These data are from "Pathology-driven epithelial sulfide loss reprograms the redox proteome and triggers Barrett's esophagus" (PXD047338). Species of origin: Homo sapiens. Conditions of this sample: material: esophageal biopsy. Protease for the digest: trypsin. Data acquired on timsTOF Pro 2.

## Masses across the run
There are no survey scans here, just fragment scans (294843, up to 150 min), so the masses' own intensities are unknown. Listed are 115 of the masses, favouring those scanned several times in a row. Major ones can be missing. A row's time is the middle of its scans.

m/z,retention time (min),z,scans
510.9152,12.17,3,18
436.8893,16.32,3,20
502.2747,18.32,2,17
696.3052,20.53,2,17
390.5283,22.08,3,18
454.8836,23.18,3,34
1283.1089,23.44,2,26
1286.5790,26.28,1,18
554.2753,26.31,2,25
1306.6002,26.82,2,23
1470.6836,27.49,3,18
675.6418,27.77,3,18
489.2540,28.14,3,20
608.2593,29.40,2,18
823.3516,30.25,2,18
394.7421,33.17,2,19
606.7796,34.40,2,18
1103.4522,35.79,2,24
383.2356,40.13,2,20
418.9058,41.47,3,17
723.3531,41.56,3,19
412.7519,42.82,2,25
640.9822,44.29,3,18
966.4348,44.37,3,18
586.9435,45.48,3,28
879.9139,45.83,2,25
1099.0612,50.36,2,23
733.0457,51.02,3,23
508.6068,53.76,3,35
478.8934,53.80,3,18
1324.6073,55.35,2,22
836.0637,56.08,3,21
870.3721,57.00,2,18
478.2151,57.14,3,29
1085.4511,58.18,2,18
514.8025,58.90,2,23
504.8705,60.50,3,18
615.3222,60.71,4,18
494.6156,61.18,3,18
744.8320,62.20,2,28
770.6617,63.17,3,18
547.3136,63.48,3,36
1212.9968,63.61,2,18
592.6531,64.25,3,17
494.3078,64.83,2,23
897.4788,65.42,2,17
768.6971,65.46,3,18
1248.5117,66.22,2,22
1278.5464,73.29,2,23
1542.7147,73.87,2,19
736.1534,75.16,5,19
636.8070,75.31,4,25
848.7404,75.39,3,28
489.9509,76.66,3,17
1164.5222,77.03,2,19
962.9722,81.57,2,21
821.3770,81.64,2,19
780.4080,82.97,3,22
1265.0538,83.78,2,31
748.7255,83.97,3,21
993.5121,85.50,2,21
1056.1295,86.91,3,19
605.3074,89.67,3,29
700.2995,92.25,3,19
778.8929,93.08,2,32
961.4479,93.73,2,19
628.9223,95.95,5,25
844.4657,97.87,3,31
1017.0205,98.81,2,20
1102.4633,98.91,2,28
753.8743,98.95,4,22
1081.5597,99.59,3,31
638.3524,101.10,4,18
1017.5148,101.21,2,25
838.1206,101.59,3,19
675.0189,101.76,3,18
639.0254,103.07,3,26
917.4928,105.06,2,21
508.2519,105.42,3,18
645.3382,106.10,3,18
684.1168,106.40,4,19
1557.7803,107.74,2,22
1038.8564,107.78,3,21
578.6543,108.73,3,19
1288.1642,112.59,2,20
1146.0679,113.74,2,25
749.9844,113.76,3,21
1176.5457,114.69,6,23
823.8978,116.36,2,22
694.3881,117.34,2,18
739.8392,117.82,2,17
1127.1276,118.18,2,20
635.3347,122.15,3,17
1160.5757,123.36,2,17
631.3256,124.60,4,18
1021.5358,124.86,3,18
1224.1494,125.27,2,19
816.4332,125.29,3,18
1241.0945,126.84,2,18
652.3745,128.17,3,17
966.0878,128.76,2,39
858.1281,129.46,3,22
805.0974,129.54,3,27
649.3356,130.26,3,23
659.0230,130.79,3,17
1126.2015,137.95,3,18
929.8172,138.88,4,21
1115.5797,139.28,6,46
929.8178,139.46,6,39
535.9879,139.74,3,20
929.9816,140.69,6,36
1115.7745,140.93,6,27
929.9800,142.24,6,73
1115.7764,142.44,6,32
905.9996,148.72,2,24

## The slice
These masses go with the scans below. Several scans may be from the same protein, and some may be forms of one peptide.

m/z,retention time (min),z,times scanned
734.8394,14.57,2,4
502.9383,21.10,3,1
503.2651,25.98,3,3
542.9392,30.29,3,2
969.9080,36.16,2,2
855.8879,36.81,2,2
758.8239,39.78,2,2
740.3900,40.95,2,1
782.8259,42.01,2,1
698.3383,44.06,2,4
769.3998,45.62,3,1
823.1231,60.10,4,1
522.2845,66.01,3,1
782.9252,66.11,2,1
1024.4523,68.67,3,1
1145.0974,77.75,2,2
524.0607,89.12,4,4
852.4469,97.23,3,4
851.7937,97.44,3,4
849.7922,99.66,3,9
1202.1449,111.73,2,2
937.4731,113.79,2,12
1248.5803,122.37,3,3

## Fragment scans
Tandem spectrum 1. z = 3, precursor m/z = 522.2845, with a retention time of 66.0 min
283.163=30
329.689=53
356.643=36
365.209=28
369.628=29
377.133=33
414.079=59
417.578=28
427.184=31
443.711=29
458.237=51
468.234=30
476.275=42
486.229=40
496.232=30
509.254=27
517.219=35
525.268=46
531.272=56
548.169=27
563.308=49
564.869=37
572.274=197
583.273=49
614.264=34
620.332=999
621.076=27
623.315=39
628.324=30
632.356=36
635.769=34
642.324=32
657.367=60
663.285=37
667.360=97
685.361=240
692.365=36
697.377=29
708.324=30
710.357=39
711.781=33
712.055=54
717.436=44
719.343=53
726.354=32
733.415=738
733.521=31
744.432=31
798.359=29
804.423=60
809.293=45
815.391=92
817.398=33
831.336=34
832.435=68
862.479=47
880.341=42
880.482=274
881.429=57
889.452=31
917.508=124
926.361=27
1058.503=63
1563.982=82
Peaks accounted for:
| m/z | ion |
|---|---|
| 620.332 | y6 |
| 733.415 | y7 |
| 880.482 | y8 |
| 685.361 | b6 |
| 572.274 | b5 |
| 667.360 | b6-H2O |
| 815.391 | b7-NH3 |
| 832.435 | b7 |
| 657.367 | a6 |
| 458.237 | b4 |
| 563.308 | y5 |
| 862.479 | y8-H2O |
| 476.275 | y4 |
Suggested sequence: SNKQNLFLGSLTSR (confidence 0.99)

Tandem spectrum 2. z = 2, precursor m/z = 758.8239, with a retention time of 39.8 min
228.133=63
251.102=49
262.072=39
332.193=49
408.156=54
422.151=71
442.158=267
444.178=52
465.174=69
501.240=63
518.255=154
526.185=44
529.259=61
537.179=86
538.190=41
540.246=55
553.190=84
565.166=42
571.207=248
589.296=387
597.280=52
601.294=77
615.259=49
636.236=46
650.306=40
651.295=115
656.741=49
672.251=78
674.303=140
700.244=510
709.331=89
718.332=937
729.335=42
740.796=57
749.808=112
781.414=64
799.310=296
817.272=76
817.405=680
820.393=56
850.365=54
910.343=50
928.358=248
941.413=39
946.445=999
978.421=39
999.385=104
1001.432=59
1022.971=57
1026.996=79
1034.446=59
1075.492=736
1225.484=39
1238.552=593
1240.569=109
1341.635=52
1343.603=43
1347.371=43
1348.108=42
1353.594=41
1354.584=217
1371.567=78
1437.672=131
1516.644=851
Peaks accounted for:
| m/z | ion |
|---|---|
| 946.445 | y9 |
| 718.332 | y7 |
| 1516.644 | prec |
| 1075.492 | y10 |
| 817.405 | y8 |
| 1238.552 | y11 |
| 700.244 | b5 |
| 589.296 | y6 |
| 799.310 | b6 |
| 442.158 | b3 |
| 928.358 | b7 |
| 571.207 | b4 |
| 518.255 | y5 |
| 749.808 | prec-H2O²⁺ |
| 999.385 | b8 |
| 537.179 | DYEE internal |
| 553.190 | b4-H2O |
| 672.251 | a5 |
| 910.343 | b7-H2O |
| 251.102 | a2 |
| 332.193 | y3 |
| 1353.594 | y12 |
Suggested sequence: YDYEEVEAEGANK (confidence 0.99)

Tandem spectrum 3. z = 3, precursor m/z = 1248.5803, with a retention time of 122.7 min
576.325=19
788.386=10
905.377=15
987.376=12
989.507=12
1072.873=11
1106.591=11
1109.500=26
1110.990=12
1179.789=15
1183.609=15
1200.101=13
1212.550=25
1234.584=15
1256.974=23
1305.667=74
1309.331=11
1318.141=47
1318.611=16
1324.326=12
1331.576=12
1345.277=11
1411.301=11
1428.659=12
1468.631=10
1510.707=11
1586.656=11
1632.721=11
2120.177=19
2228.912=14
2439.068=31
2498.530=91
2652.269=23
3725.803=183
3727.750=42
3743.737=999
Peaks accounted for:
| m/z | ion |
|---|---|
| 3743.737 | prec |
| 1305.667 | b12 |
| 1318.141 | b24²⁺ |
| 2439.068 | y21 |
| 1109.500 | y9 |
| 576.325 | b5 |
| 2228.912 | y19 |
| 1632.721 | b30²⁺ |
| 788.386 | b7 |
Suggested sequence: KIGYNPDTVAFVPISGWNGDNM(+15.99)LEPSANM(+31.99)PWFK (confidence 0.15); KIGYNPDTVAFVPISGWNGDNM(+15.99)LEPSANMPW(+31.99)FK (confidence 0.10); KIGYNPDTVAFVPISGW(+15.99)NGDNMLEPSANM(+31.99)PWFK (confidence 0.05)

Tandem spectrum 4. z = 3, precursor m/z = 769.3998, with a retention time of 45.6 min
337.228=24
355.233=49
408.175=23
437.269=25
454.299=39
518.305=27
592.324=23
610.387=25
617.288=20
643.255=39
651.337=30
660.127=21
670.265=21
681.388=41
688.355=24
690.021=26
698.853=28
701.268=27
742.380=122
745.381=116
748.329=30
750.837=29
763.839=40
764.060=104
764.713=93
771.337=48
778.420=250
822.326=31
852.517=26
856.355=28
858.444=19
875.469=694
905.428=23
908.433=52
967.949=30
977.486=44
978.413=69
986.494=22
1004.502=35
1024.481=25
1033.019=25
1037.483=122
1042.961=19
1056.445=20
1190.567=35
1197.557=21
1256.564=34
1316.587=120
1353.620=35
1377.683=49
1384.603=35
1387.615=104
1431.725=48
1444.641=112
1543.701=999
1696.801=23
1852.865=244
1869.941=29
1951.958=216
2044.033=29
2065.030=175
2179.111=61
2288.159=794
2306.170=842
Peaks accounted for:
| m/z | ion |
|---|---|
| 2306.170 | prec |
| 875.469 | y7 |
| 778.420 | y6 |
| 1852.865 | y16 |
| 1951.958 | y17 |
| 2065.030 | y18 |
| 355.233 | b3 |
| 1431.725 | b13 |
| 454.299 | b4 |
| 1004.502 | y8 |
| 967.949 | y17-NH3²⁺ |
| 518.305 | y4 |
| 852.517 | b8 |
| 610.387 | b6 |
| 1033.019 | y18²⁺ |
| 437.269 | b4-NH3 |
| 337.228 | b3-H2O |
| 1696.801 | y14 |
| 986.494 | y8-H2O |
| 858.444 | y7-NH3 |
Suggested sequence: QLIVGVNKM(+15.99)DSTEPPYSQKR (confidence 0.90)

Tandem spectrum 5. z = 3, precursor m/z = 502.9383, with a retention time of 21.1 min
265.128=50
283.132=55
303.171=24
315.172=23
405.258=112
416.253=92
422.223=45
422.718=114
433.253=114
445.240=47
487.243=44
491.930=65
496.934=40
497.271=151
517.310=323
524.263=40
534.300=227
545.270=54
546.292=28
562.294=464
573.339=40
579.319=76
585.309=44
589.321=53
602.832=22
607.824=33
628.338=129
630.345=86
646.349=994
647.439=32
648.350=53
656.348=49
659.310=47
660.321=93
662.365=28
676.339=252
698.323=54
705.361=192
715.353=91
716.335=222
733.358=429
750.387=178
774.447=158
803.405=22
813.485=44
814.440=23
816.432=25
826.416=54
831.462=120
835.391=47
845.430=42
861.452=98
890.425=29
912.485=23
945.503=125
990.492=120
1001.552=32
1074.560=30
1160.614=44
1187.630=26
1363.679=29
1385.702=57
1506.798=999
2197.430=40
Peaks accounted for:
| m/z | ion |
|---|---|
| 1506.798 | prec |
| 646.349 | y5 |
| 562.294 | b4 |
| 733.358 | b6 |
| 517.310 | y4 |
| 676.339 | b5 |
| 534.300 | a4 |
| 716.335 | b6-NH3 |
| 705.361 | a6 |
| 774.447 | y6 |
| 628.338 | y5-H2O |
| 945.503 | y8 |
| 831.462 | y7 |
| 990.492 | b8 |
| 422.718 | b7-NH3²⁺ |
| 433.253 | b3 |
| 405.258 | a3 |
| 861.452 | b7 |
| 416.253 | y3 |
| 715.353 | b6-H2O |
| 545.270 | b4-NH3 |
| 659.310 | b5-NH3 |
| 422.223 | b7-H2O²⁺ |
| 585.309 | y10-H2O²⁺ |
| 487.243 | b8-NH3²⁺ |
| 496.934 | prec-H2O³⁺ |
| 1074.560 | y9 |
| 1187.630 | y10 |
| 303.171 | y2 |
| 814.440 | y7-NH3 |
Suggested sequence: RYLENGKETLQR (confidence 0.99)

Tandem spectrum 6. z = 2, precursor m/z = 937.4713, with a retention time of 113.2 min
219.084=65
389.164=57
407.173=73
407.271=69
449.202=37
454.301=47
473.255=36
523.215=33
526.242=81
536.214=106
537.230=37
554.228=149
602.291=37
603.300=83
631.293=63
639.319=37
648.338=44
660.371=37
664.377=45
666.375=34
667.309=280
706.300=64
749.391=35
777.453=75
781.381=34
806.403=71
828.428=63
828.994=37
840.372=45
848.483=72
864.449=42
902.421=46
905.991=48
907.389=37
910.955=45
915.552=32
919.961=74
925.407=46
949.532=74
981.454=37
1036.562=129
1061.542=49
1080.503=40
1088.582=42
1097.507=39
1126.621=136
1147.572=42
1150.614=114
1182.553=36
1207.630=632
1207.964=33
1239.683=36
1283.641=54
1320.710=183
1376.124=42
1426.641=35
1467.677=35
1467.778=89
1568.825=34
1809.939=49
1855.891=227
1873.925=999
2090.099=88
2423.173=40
Peaks accounted for:
| m/z | ion |
|---|---|
| 1873.925 | prec |
| 1207.630 | y11 |
| 667.309 | b6 |
| 1320.710 | y12 |
| 554.228 | b5 |
| 1036.562 | y9 |
| 1150.614 | y10 |
| 536.214 | b5-H2O |
| 1467.778 | y13 |
| 777.453 | y6 |
| 949.532 | y8 |
| 848.483 | y7 |
| 407.271 | y3 |
| 219.084 | b2 |
| 828.428 | y15²⁺ |
| 925.407 | b9 |
| 664.377 | y5 |
| 1097.507 | b11 |
| 639.319 | a6 |
| 907.389 | b9-H2O |
| 1467.677 | b14 |
| 1568.825 | y14 |
Suggested sequence: MSSTFIGNSTAIQELFK (confidence 0.65); M(+15.99)ASTFIGNSTAIQELFK (confidence 0.20)

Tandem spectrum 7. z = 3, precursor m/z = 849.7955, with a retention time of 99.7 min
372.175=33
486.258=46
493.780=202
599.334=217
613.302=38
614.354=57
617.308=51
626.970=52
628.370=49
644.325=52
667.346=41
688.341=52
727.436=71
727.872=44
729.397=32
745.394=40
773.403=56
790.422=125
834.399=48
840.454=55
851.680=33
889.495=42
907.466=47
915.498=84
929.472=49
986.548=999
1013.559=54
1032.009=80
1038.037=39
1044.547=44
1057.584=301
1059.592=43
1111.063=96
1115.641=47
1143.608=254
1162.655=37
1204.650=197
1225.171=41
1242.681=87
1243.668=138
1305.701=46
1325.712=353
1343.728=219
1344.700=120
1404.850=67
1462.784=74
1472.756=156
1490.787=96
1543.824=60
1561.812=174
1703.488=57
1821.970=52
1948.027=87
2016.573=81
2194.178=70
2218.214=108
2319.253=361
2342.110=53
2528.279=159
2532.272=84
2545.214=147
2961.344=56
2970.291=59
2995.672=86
Peaks accounted for:
| m/z | ion |
|---|---|
| 986.548 | y9 |
| 2319.253 | y22 |
| 1325.712 | b13-H2O |
| 1057.584 | y10 |
| 1143.608 | b11 |
| 1343.728 | b13 |
| 599.334 | b6 |
| 493.780 | y9²⁺ |
| 1204.650 | y11 |
| 1561.812 | b15 |
| 1472.756 | b14-H2O |
| 790.422 | y7 |
| 2218.214 | y21 |
| 1490.787 | b14 |
| 1242.681 | b12 |
| 1462.784 | a14 |
| 727.436 | b7 |
| 1543.824 | b15-H2O |
| 773.403 | y7-NH3 |
| 1305.701 | y12 |
| 486.258 | b5 |
| 1044.547 | b10 |
| 889.495 | y8 |
Suggested sequence: VETGVLKP(+15.99)GM(+15.99)VVTFAPVNVTTEVK (confidence 0.75)

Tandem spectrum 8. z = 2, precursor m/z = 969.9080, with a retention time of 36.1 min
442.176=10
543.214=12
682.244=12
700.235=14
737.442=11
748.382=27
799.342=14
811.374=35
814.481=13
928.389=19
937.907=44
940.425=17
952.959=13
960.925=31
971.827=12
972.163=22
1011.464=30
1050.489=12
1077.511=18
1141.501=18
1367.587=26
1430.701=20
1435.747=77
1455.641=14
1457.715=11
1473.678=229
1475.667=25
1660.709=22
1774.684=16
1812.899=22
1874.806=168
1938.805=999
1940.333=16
Compared with scan 2, this peptide measures about 422.17 Da heavier. The peaks in common include scan 2's b5. Moved by the same mass: that scan's y5 to 940.425 (y8 here), y6 to 1011.464 (y9 here), y11 to 1660.709 (y14 here).
Peaks accounted for:
| m/z | ion |
|---|---|
| 1938.805 | prec |
| 937.907 | prec-CH4SO²⁺ |
| 811.374 | y7 |
| 1011.464 | y9 |
| 1660.709 | y14 |
| 940.425 | y8 |
| 1774.684 | b15-H2O |
| 700.235 | b5 |
| 682.244 | b5-H2O |
Suggested sequence: YDYEEVEAEGANKM(+15.99)M(+15.99)K (confidence 0.90)

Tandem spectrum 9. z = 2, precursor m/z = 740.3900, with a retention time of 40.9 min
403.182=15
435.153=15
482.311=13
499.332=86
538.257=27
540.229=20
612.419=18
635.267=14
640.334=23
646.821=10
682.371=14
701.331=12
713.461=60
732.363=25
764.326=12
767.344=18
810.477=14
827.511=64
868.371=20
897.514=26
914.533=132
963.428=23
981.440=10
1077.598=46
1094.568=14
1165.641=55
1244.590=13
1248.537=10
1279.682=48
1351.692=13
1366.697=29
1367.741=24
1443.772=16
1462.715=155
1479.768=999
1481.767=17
Peaks accounted for:
| m/z | ion |
|---|---|
| 1479.768 | prec |
| 914.533 | y8 |
| 499.332 | y4 |
| 827.511 | y7 |
| 713.461 | y6 |
| 1279.682 | y11 |
| 1077.598 | y9 |
| 1366.697 | y12 |
| 897.514 | y8-NH3 |
| 640.334 | y11²⁺ |
| 963.428 | b9-H2O |
| 868.371 | b8 |
| 612.419 | y5 |
| 403.182 | b4 |
| 810.477 | y7-NH3 |
| 635.267 | b6-H2O |
| 482.311 | y4-NH3 |
| 981.440 | b9 |
Suggested sequence: LSDSYSNTLPVRK (confidence 0.99)

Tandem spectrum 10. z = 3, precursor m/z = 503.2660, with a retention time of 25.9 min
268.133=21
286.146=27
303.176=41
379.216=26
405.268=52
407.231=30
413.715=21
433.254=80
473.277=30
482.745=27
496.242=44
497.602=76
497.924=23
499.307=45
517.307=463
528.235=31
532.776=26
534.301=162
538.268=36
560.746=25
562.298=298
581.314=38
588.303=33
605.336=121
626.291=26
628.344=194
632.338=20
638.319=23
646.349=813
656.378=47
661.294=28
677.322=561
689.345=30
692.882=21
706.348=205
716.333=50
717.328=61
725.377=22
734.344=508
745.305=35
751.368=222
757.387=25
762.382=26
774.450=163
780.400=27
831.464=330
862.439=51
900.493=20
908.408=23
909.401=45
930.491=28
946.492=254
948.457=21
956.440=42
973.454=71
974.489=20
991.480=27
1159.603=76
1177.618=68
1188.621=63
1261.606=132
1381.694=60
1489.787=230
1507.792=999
Compared with scan 5, this peptide measures about 0.98 Da heavier. Shared peaks include that scan's b3, b4, y2, y4, y5, y6 and y7. Shifted by that mass: that scan's b5 to 677.322, b6 to 734.344, b7 to 862.439, b8 to 991.480, y8 to 946.492.
Peaks accounted for:
| m/z | ion |
|---|---|
| 646.349 | y5 |
| 677.322 | b5 |
| 734.344 | b6 |
| 517.307 | y4 |
| 831.464 | y7 |
| 562.298 | b4 |
| 946.492 | y8 |
| 706.348 | a6 |
| 628.344 | y5-H2O |
| 774.450 | y6 |
| 534.301 | a4 |
| 433.254 | b3 |
| 1188.621 | y10 |
| 862.439 | b7 |
| 716.333 | b6-H2O |
| 496.242 | b8²⁺ |
| 303.176 | y2 |
| 538.268 | y9²⁺ |
| 407.231 | y7-H2O²⁺ |
| 286.146 | y2-NH3 |
| 991.480 | b8 |
| 379.216 | y6-NH3²⁺ |
Suggested sequence: RYLEN(+0.98)GKETLQR (confidence 0.99)

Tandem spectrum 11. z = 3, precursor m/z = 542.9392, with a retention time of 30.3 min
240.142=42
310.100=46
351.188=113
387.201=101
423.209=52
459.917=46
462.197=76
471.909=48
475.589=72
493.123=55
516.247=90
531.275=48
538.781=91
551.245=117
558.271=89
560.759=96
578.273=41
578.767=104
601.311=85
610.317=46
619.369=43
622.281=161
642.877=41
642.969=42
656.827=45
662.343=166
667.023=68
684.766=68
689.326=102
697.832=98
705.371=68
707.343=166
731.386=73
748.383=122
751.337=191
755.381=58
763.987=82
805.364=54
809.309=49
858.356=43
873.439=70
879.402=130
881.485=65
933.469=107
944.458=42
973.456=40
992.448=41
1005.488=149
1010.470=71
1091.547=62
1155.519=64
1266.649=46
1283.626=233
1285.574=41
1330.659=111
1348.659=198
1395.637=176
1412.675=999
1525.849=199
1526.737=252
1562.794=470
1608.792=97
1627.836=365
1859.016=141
Peaks accounted for:
| m/z | ion |
|---|---|
| 1412.675 | y12 |
| 1283.626 | y11 |
| 1348.659 | y12-CH4SO |
| 751.337 | y7 |
| 1395.637 | y12-NH3 |
| 622.281 | y6 |
| 879.402 | y8 |
| 748.383 | b6 |
| 551.245 | y5 |
| 697.832 | y12-H2O²⁺ |
| 538.781 | b9²⁺ |
| 462.197 | y4-H2O |
| 1155.519 | y10 |
| 944.458 | y9-CH4SO |
| 578.273 | y10²⁺ |
Suggested sequence: TIEKFEKEAAEM(+15.99)GK (confidence 0.99)

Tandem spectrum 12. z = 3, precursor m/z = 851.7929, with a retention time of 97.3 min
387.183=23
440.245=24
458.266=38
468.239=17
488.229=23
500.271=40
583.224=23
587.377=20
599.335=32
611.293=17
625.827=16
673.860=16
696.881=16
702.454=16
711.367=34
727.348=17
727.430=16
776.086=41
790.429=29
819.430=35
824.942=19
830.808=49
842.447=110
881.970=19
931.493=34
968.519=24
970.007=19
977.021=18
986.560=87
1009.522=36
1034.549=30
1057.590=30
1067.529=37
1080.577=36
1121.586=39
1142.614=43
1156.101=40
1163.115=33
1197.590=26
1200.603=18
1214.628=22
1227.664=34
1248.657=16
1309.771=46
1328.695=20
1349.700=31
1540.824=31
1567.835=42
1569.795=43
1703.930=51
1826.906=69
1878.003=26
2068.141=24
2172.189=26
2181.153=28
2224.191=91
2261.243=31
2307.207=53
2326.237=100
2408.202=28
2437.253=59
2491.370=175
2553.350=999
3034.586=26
Peaks accounted for: nothing assigned
Suggested sequence: no confident match

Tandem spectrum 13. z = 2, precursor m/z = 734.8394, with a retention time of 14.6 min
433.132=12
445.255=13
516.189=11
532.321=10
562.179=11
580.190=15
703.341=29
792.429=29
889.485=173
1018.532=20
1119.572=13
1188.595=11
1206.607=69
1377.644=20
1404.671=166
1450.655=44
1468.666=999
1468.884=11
Peaks accounted for:
| m/z | ion |
|---|---|
| 1468.666 | prec |
| 889.485 | y7 |
| 1206.607 | y10 |
| 792.429 | y6 |
| 1018.532 | y8 |
| 580.190 | b5 |
| 1119.572 | y9 |
| 445.255 | y7²⁺ |
| 433.132 | b4-H2O |
| 1188.595 | y10-H2O |
| 516.189 | b5-CH4SO |
| 562.179 | b5-H2O |
| 532.321 | y4 |
Suggested sequence: M(+15.99)DSTEPPYSQK(+14.02)R (confidence 0.75); M(+15.99)DSTEPPYSQKR(+14.02) (confidence 0.10)

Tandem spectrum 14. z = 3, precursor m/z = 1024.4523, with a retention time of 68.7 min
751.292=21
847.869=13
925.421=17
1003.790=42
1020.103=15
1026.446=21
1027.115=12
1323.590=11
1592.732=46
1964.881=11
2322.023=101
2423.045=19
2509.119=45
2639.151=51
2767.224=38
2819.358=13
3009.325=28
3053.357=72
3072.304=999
Peaks accounted for:
| m/z | ion |
|---|---|
| 2509.119 | y23 |
| 751.292 | b7 |
| 925.421 | y17²⁺ |
| 1323.590 | y11 |
Suggested sequence: M(+15.99)SAQESTPIM(+15.99)NGVTGPDGEDYSPWADRK (confidence 0.60)

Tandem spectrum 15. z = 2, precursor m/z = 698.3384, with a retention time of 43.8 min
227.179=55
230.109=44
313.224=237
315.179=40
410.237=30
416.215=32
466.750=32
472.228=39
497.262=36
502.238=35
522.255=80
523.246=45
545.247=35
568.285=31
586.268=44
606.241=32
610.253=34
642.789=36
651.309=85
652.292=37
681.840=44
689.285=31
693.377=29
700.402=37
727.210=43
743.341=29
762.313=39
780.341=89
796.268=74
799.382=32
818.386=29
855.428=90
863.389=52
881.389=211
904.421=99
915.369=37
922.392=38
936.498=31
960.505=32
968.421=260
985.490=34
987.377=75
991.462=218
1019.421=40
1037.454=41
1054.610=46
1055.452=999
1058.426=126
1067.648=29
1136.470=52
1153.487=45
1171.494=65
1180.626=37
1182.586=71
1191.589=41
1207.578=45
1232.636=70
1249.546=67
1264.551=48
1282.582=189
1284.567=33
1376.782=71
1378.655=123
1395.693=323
Peaks accounted for:
| m/z | ion |
|---|---|
| 1055.452 | y9 |
| 968.421 | y8 |
| 881.389 | y7 |
| 1282.582 | y12 |
| 904.421 | y8-CH4SO |
| 780.341 | y6 |
| 651.309 | y5 |
| 522.255 | y4 |
| 1249.546 | b12 |
| 1136.470 | b11 |
| 863.389 | y7-H2O |
| 1264.551 | y12-H2O |
| 1037.454 | y9-H2O |
| 497.262 | b6-H2O |
| 410.237 | b5-H2O |
Suggested sequence: LGGISSTEEM(+15.99)DLK (confidence 0.99)

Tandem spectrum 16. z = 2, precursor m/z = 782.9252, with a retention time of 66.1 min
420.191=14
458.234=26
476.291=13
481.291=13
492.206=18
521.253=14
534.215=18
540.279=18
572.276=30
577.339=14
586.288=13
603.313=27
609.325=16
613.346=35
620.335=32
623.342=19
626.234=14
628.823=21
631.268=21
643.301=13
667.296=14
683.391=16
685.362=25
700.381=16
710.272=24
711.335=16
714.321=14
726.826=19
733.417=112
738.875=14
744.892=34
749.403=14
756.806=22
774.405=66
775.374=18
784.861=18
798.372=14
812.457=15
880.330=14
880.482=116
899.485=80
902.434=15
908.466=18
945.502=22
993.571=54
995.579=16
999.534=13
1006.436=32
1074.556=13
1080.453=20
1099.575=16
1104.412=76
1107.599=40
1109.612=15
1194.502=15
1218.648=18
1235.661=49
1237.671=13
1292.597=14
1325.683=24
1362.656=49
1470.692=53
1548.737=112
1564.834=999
The same neutral mass as scan 1, in a different charge state and at about the same time. The peaks in common include scan 1's b4, b5, b6, y6, y7 and y8.
Peaks accounted for:
| m/z | ion |
|---|---|
| 1564.834 | prec |
| 880.482 | y8 |
| 733.417 | y7 |
| 774.405 | prec-NH3²⁺ |
| 993.571 | y9 |
| 1235.661 | y11 |
| 1107.599 | y10 |
| 620.335 | y6 |
| 572.276 | b5 |
| 603.313 | y6-NH3 |
| 458.234 | b4 |
| 685.362 | b6 |
| 945.502 | b8 |
| 1218.648 | y11-NH3 |
| 609.325 | y11-H2O²⁺ |
| 476.291 | y4 |
Suggested sequence: SNKQNLFLGSLTSR (confidence 0.99)

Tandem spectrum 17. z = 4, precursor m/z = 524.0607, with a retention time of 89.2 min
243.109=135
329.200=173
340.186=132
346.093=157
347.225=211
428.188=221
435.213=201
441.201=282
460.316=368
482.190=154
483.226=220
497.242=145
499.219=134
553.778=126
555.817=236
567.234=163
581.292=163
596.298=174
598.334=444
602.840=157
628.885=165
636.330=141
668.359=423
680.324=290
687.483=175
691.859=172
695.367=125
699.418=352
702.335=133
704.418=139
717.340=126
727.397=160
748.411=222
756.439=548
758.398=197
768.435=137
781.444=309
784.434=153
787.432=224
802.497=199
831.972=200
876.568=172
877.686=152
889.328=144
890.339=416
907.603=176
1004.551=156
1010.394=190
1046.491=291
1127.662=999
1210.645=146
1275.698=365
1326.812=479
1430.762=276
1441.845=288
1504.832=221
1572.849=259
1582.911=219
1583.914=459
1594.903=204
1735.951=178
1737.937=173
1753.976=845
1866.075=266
Peaks accounted for:
| m/z | ion |
|---|---|
| 1127.662 | y10 |
| 1753.976 | y17 |
| 756.439 | y14²⁺ |
| 1326.812 | y12 |
| 668.359 | PDLDKV internal |
| 460.316 | y4 |
| 699.418 | y13²⁺ |
| 555.817 | y10-NH3²⁺ |
| 1582.911 | y15 |
| 347.225 | y3 |
| 802.497 | y7 |
| 1735.951 | y17-H2O |
| 687.483 | y6 |
| 243.109 | GNA internal |
| 695.367 | b14-NH3²⁺ |
Suggested sequence: LLIGNANAAKPDLDKVISLK (confidence 0.99)

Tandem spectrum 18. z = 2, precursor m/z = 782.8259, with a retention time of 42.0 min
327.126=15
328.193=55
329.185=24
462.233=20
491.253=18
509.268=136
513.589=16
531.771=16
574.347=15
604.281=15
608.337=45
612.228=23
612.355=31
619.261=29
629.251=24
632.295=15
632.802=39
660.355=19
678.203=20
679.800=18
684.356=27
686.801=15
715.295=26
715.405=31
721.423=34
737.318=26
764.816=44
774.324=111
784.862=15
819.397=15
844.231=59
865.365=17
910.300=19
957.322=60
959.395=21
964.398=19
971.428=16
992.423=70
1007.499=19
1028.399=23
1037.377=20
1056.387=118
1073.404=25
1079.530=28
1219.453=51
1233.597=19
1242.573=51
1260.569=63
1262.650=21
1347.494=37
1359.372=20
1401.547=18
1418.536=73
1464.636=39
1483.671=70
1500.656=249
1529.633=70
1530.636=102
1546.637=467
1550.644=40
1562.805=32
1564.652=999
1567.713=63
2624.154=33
Peaks accounted for: nothing assigned
Suggested sequence: no peptide assigned

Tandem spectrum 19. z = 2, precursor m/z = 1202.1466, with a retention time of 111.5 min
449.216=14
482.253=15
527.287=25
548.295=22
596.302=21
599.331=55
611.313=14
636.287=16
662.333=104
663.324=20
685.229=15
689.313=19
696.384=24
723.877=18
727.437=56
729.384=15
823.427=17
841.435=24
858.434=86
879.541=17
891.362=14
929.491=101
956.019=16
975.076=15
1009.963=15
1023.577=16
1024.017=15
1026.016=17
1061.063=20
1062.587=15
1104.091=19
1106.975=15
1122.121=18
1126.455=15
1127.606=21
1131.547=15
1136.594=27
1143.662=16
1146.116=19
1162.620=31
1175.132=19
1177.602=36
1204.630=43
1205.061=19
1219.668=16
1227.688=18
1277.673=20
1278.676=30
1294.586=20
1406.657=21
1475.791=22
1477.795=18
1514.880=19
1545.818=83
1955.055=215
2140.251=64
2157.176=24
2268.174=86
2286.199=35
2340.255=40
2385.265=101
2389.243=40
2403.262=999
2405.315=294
Peaks accounted for:
| m/z | ion |
|---|---|
| 2403.262 | prec |
| 1955.055 | b19 |
| 662.333 | y6 |
| 929.491 | y9 |
| 2268.174 | b22-H2O |
| 1545.818 | b15 |
| 727.437 | b7 |
| 599.331 | b6 |
| 1177.602 | y11 |
| 2286.199 | b22 |
| 2157.176 | b21 |
| 841.435 | y8-NH3 |
| 548.295 | y5 |
| 1127.606 | b11 |
| 729.384 | b14-NH3²⁺ |
| 449.216 | y4 |
Suggested sequence: VETGVLKPGM(+15.99)VVTFAPVNVTTEV (confidence 0.60); VETGVLKP(+15.99)GMVVTFAPVNVTTEV (confidence 0.40)

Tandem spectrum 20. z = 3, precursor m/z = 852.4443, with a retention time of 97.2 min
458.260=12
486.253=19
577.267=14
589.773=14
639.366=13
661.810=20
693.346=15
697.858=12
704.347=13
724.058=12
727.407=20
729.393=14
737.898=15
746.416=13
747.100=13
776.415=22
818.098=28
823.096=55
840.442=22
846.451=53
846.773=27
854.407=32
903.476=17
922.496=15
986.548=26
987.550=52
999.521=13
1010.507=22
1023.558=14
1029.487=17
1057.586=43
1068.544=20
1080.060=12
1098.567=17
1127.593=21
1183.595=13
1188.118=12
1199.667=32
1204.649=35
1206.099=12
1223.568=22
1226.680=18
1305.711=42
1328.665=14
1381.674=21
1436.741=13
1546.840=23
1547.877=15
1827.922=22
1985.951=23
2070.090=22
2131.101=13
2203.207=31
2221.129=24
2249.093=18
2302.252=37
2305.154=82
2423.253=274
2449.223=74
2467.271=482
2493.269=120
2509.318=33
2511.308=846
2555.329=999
Peaks accounted for:
| m/z | ion |
|---|---|
| 2555.329 | prec |
| 846.451 | prec-H2O³⁺ |
| 846.773 | prec-NH3³⁺ |
| 2070.090 | y19 |
| 776.415 | y22³⁺ |
| 1010.507 | y9 |
| 1127.593 | b11 |
| 486.253 | b5 |
| 1226.680 | b12 |
| 737.898 | b14²⁺ |
| 729.393 | b14-NH3²⁺ |
| 458.260 | a5 |
Suggested sequence: VETGVLKPGM(+15.99)VVTFAPVNVTTEVK + an aluminium ion in place of three protons (+23.958 Da) (site open) (confidence 0.20); VETGVLKP(+15.99)GMVVTFAPVNVTTEVK and an aluminium ion in place of three protons (+23.958 Da), position not fixed by the fragments (confidence 0.10)

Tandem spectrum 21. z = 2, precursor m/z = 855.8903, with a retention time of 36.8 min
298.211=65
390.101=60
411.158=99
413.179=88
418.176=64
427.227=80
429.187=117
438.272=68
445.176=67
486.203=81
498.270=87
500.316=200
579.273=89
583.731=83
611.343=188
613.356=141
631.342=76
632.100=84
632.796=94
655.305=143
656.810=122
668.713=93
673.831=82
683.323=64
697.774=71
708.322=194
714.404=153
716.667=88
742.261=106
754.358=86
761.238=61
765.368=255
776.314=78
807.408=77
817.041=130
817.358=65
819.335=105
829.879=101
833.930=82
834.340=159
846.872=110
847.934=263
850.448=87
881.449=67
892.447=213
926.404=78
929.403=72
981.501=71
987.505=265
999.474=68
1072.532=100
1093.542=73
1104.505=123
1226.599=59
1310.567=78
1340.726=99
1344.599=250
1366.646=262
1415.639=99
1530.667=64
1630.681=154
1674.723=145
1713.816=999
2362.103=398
Peaks accounted for:
| m/z | ion |
|---|---|
| 892.447 | y8 |
| 846.872 | prec-H2O²⁺ |
| 819.335 | b8 |
| 632.796 | y12²⁺ |
| 486.203 | b5-H2O |
| 1093.542 | y10 |
| 683.323 | y13²⁺ |
Suggested sequence: (-17.03)-QAYTGNNSSQIQAAM(+15.99)K (confidence 0.90)

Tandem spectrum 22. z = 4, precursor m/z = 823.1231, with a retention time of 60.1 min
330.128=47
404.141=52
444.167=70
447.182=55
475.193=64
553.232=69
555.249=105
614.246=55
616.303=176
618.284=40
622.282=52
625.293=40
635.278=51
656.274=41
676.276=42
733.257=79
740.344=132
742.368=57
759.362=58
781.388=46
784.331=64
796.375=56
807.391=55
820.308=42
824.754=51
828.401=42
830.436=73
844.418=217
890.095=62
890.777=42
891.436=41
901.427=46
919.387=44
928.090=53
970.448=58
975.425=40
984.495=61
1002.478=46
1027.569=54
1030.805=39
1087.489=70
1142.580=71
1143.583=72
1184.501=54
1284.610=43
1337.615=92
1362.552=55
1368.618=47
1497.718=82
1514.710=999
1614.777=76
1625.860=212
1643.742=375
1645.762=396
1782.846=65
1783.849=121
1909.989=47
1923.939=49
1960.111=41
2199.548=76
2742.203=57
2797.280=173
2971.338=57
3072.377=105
Peaks accounted for:
| m/z | ion |
|---|---|
| 1514.710 | y14 |
| 616.303 | y11²⁺ |
| 2797.280 | y26 |
| 3072.377 | y28-NH3 |
| 733.257 | b6-H2O |
| 830.436 | y7 |
| 890.095 | y25³⁺ |
| 1362.552 | b12-H2O |
| 807.391 | y15²⁺ |
| 330.128 | b3 |
| 1002.478 | y9 |
| 820.308 | b7-H2O |
| 891.436 | y17²⁺ |
Suggested sequence: EAEYEESVAKEDQPAVPGETQGDSYFTGKK (confidence 0.90)

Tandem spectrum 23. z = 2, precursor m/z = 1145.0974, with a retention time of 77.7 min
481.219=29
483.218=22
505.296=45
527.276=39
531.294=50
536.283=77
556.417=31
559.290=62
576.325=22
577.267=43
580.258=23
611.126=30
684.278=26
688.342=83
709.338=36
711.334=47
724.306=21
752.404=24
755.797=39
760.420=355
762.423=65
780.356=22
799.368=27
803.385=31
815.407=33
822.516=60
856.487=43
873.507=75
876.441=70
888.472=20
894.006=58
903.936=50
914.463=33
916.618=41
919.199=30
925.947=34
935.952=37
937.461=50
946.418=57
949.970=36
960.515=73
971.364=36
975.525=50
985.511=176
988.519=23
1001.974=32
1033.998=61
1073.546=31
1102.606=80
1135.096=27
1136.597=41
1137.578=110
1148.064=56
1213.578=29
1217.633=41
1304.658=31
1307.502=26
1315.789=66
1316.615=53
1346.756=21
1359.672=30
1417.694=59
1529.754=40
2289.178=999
Peaks accounted for:
| m/z | ion |
|---|---|
| 2289.178 | prec |
| 760.420 | y8 |
| 985.511 | b9 |
| 1102.606 | y12 |
| 873.507 | y9 |
| 559.290 | b5 |
| 531.294 | a5 |
| 505.296 | y5 |
| 856.487 | y9-NH3 |
| 1217.633 | y13 |
| 1529.754 | b15 |
| 815.407 | b7 |
| 914.463 | b8 |
| 1304.658 | y14 |
| 576.325 | y6 |
Suggested sequence: AVQLM(+15.99)QQVASN(+0.98)GATLPSALSASK (confidence 0.90)

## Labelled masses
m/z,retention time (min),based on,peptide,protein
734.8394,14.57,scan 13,M(+15.99)DSTEPPYSQK(+14.02)R (site uncertain),EEF1A1 (or a close relative)
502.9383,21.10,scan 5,RYLENGKETLQR,HLA-C (or a close relative)
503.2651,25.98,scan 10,RYLEN(+0.98)GKETLQR,HLA-C (or a close relative)
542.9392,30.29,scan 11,TIEKFEKEAAEM(+15.99)GK,EEF1A1 (or a close relative)
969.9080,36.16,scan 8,YDYEEVEAEGANKM(+15.99)M(+15.99)K,PGM1
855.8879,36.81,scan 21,(-17.03)-QAYTGNNSSQIQAAM(+15.99)K,TOMM70
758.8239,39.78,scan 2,YDYEEVEAEGANK,PGM1
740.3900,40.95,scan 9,LSDSYSNTLPVRK,BAIAP2
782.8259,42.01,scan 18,no label,-
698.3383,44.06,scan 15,LGGISSTEEM(+15.99)DLK,RNF40
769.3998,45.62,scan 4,QLIVGVNKM(+15.99)DSTEPPYSQKR,EEF1A1 (or a close relative)
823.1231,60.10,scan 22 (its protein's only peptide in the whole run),EAEYEESVAKEDQPAVPGETQGDSYFTGKK,WDR3 (rests on one peptide)
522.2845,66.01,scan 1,SNKQNLFLGSLTSR,TIMM50
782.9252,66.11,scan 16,SNKQNLFLGSLTSR,TIMM50
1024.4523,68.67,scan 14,M(+15.99)SAQESTPIM(+15.99)NGVTGPDGEDYSPWADRK (uncertain),"BAIAP2, if the peptide is right"
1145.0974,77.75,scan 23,AVQLM(+15.99)QQVASN(+0.98)GATLPSALSASK,BAIAP2
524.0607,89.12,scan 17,LLIGNANAAKPDLDKVISLK,TOMM70
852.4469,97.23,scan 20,"VETGVLKPGM(+15.99)VVTFAPVNVTTEVK and an aluminium ion in place of three protons (+23.958 Da), position not fixed by the fragments (only a guess)","EEF1A1 (or a close relative), if the peptide is right"
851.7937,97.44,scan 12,no label,-
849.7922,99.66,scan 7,VETGVLKP(+15.99)GM(+15.99)VVTFAPVNVTTEVK (uncertain),"EEF1A1 (or a close relative), if the peptide is right"
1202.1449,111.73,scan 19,VETGVLKPGM(+15.99)VVTFAPVNVTTEV (site uncertain),EEF1A1 (or a close relative)
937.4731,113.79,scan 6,MSSTFIGNSTAIQELFK (uncertain),"TUBB3, if the peptide is right"
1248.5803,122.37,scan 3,KIGYNPDTVAFVPISGWNGDNM(+15.99)LEPSANM(+31.99)PWFK (only a guess),"EEF1A1 (or a close relative), if the peptide is right"

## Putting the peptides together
- Scans 2 and 8: 2 peptides of Phosphoglucomutase-1 (PGM1, P36871). These scans cover residues 428-443 of its 562 residues.
- Scans 4, 11, 13 and 19: 4 peptides of Elongation factor 1-alpha 1 (EEF1A1, P68104). These scans cover residues 38-51, 147-166 and 267-289 of its 462 residues. Each could also come from a close relative. Scans 3, 7 and 20 may belong here too.
- Scans 9 and 23: 2 peptides of BAR/IMD domain-containing adapter protein 2 (BAIAP2, Q9UQB8). These scans cover residues 240-262 and 333-345 of its 552 residues. Scan 14 may belong here too.
- Scans 17 and 21: 2 peptides of Mitochondrial import receptor subunit TOM70 (TOMM70, O94826). These scans cover residues 340-359 and 448-463 of its 608 residues.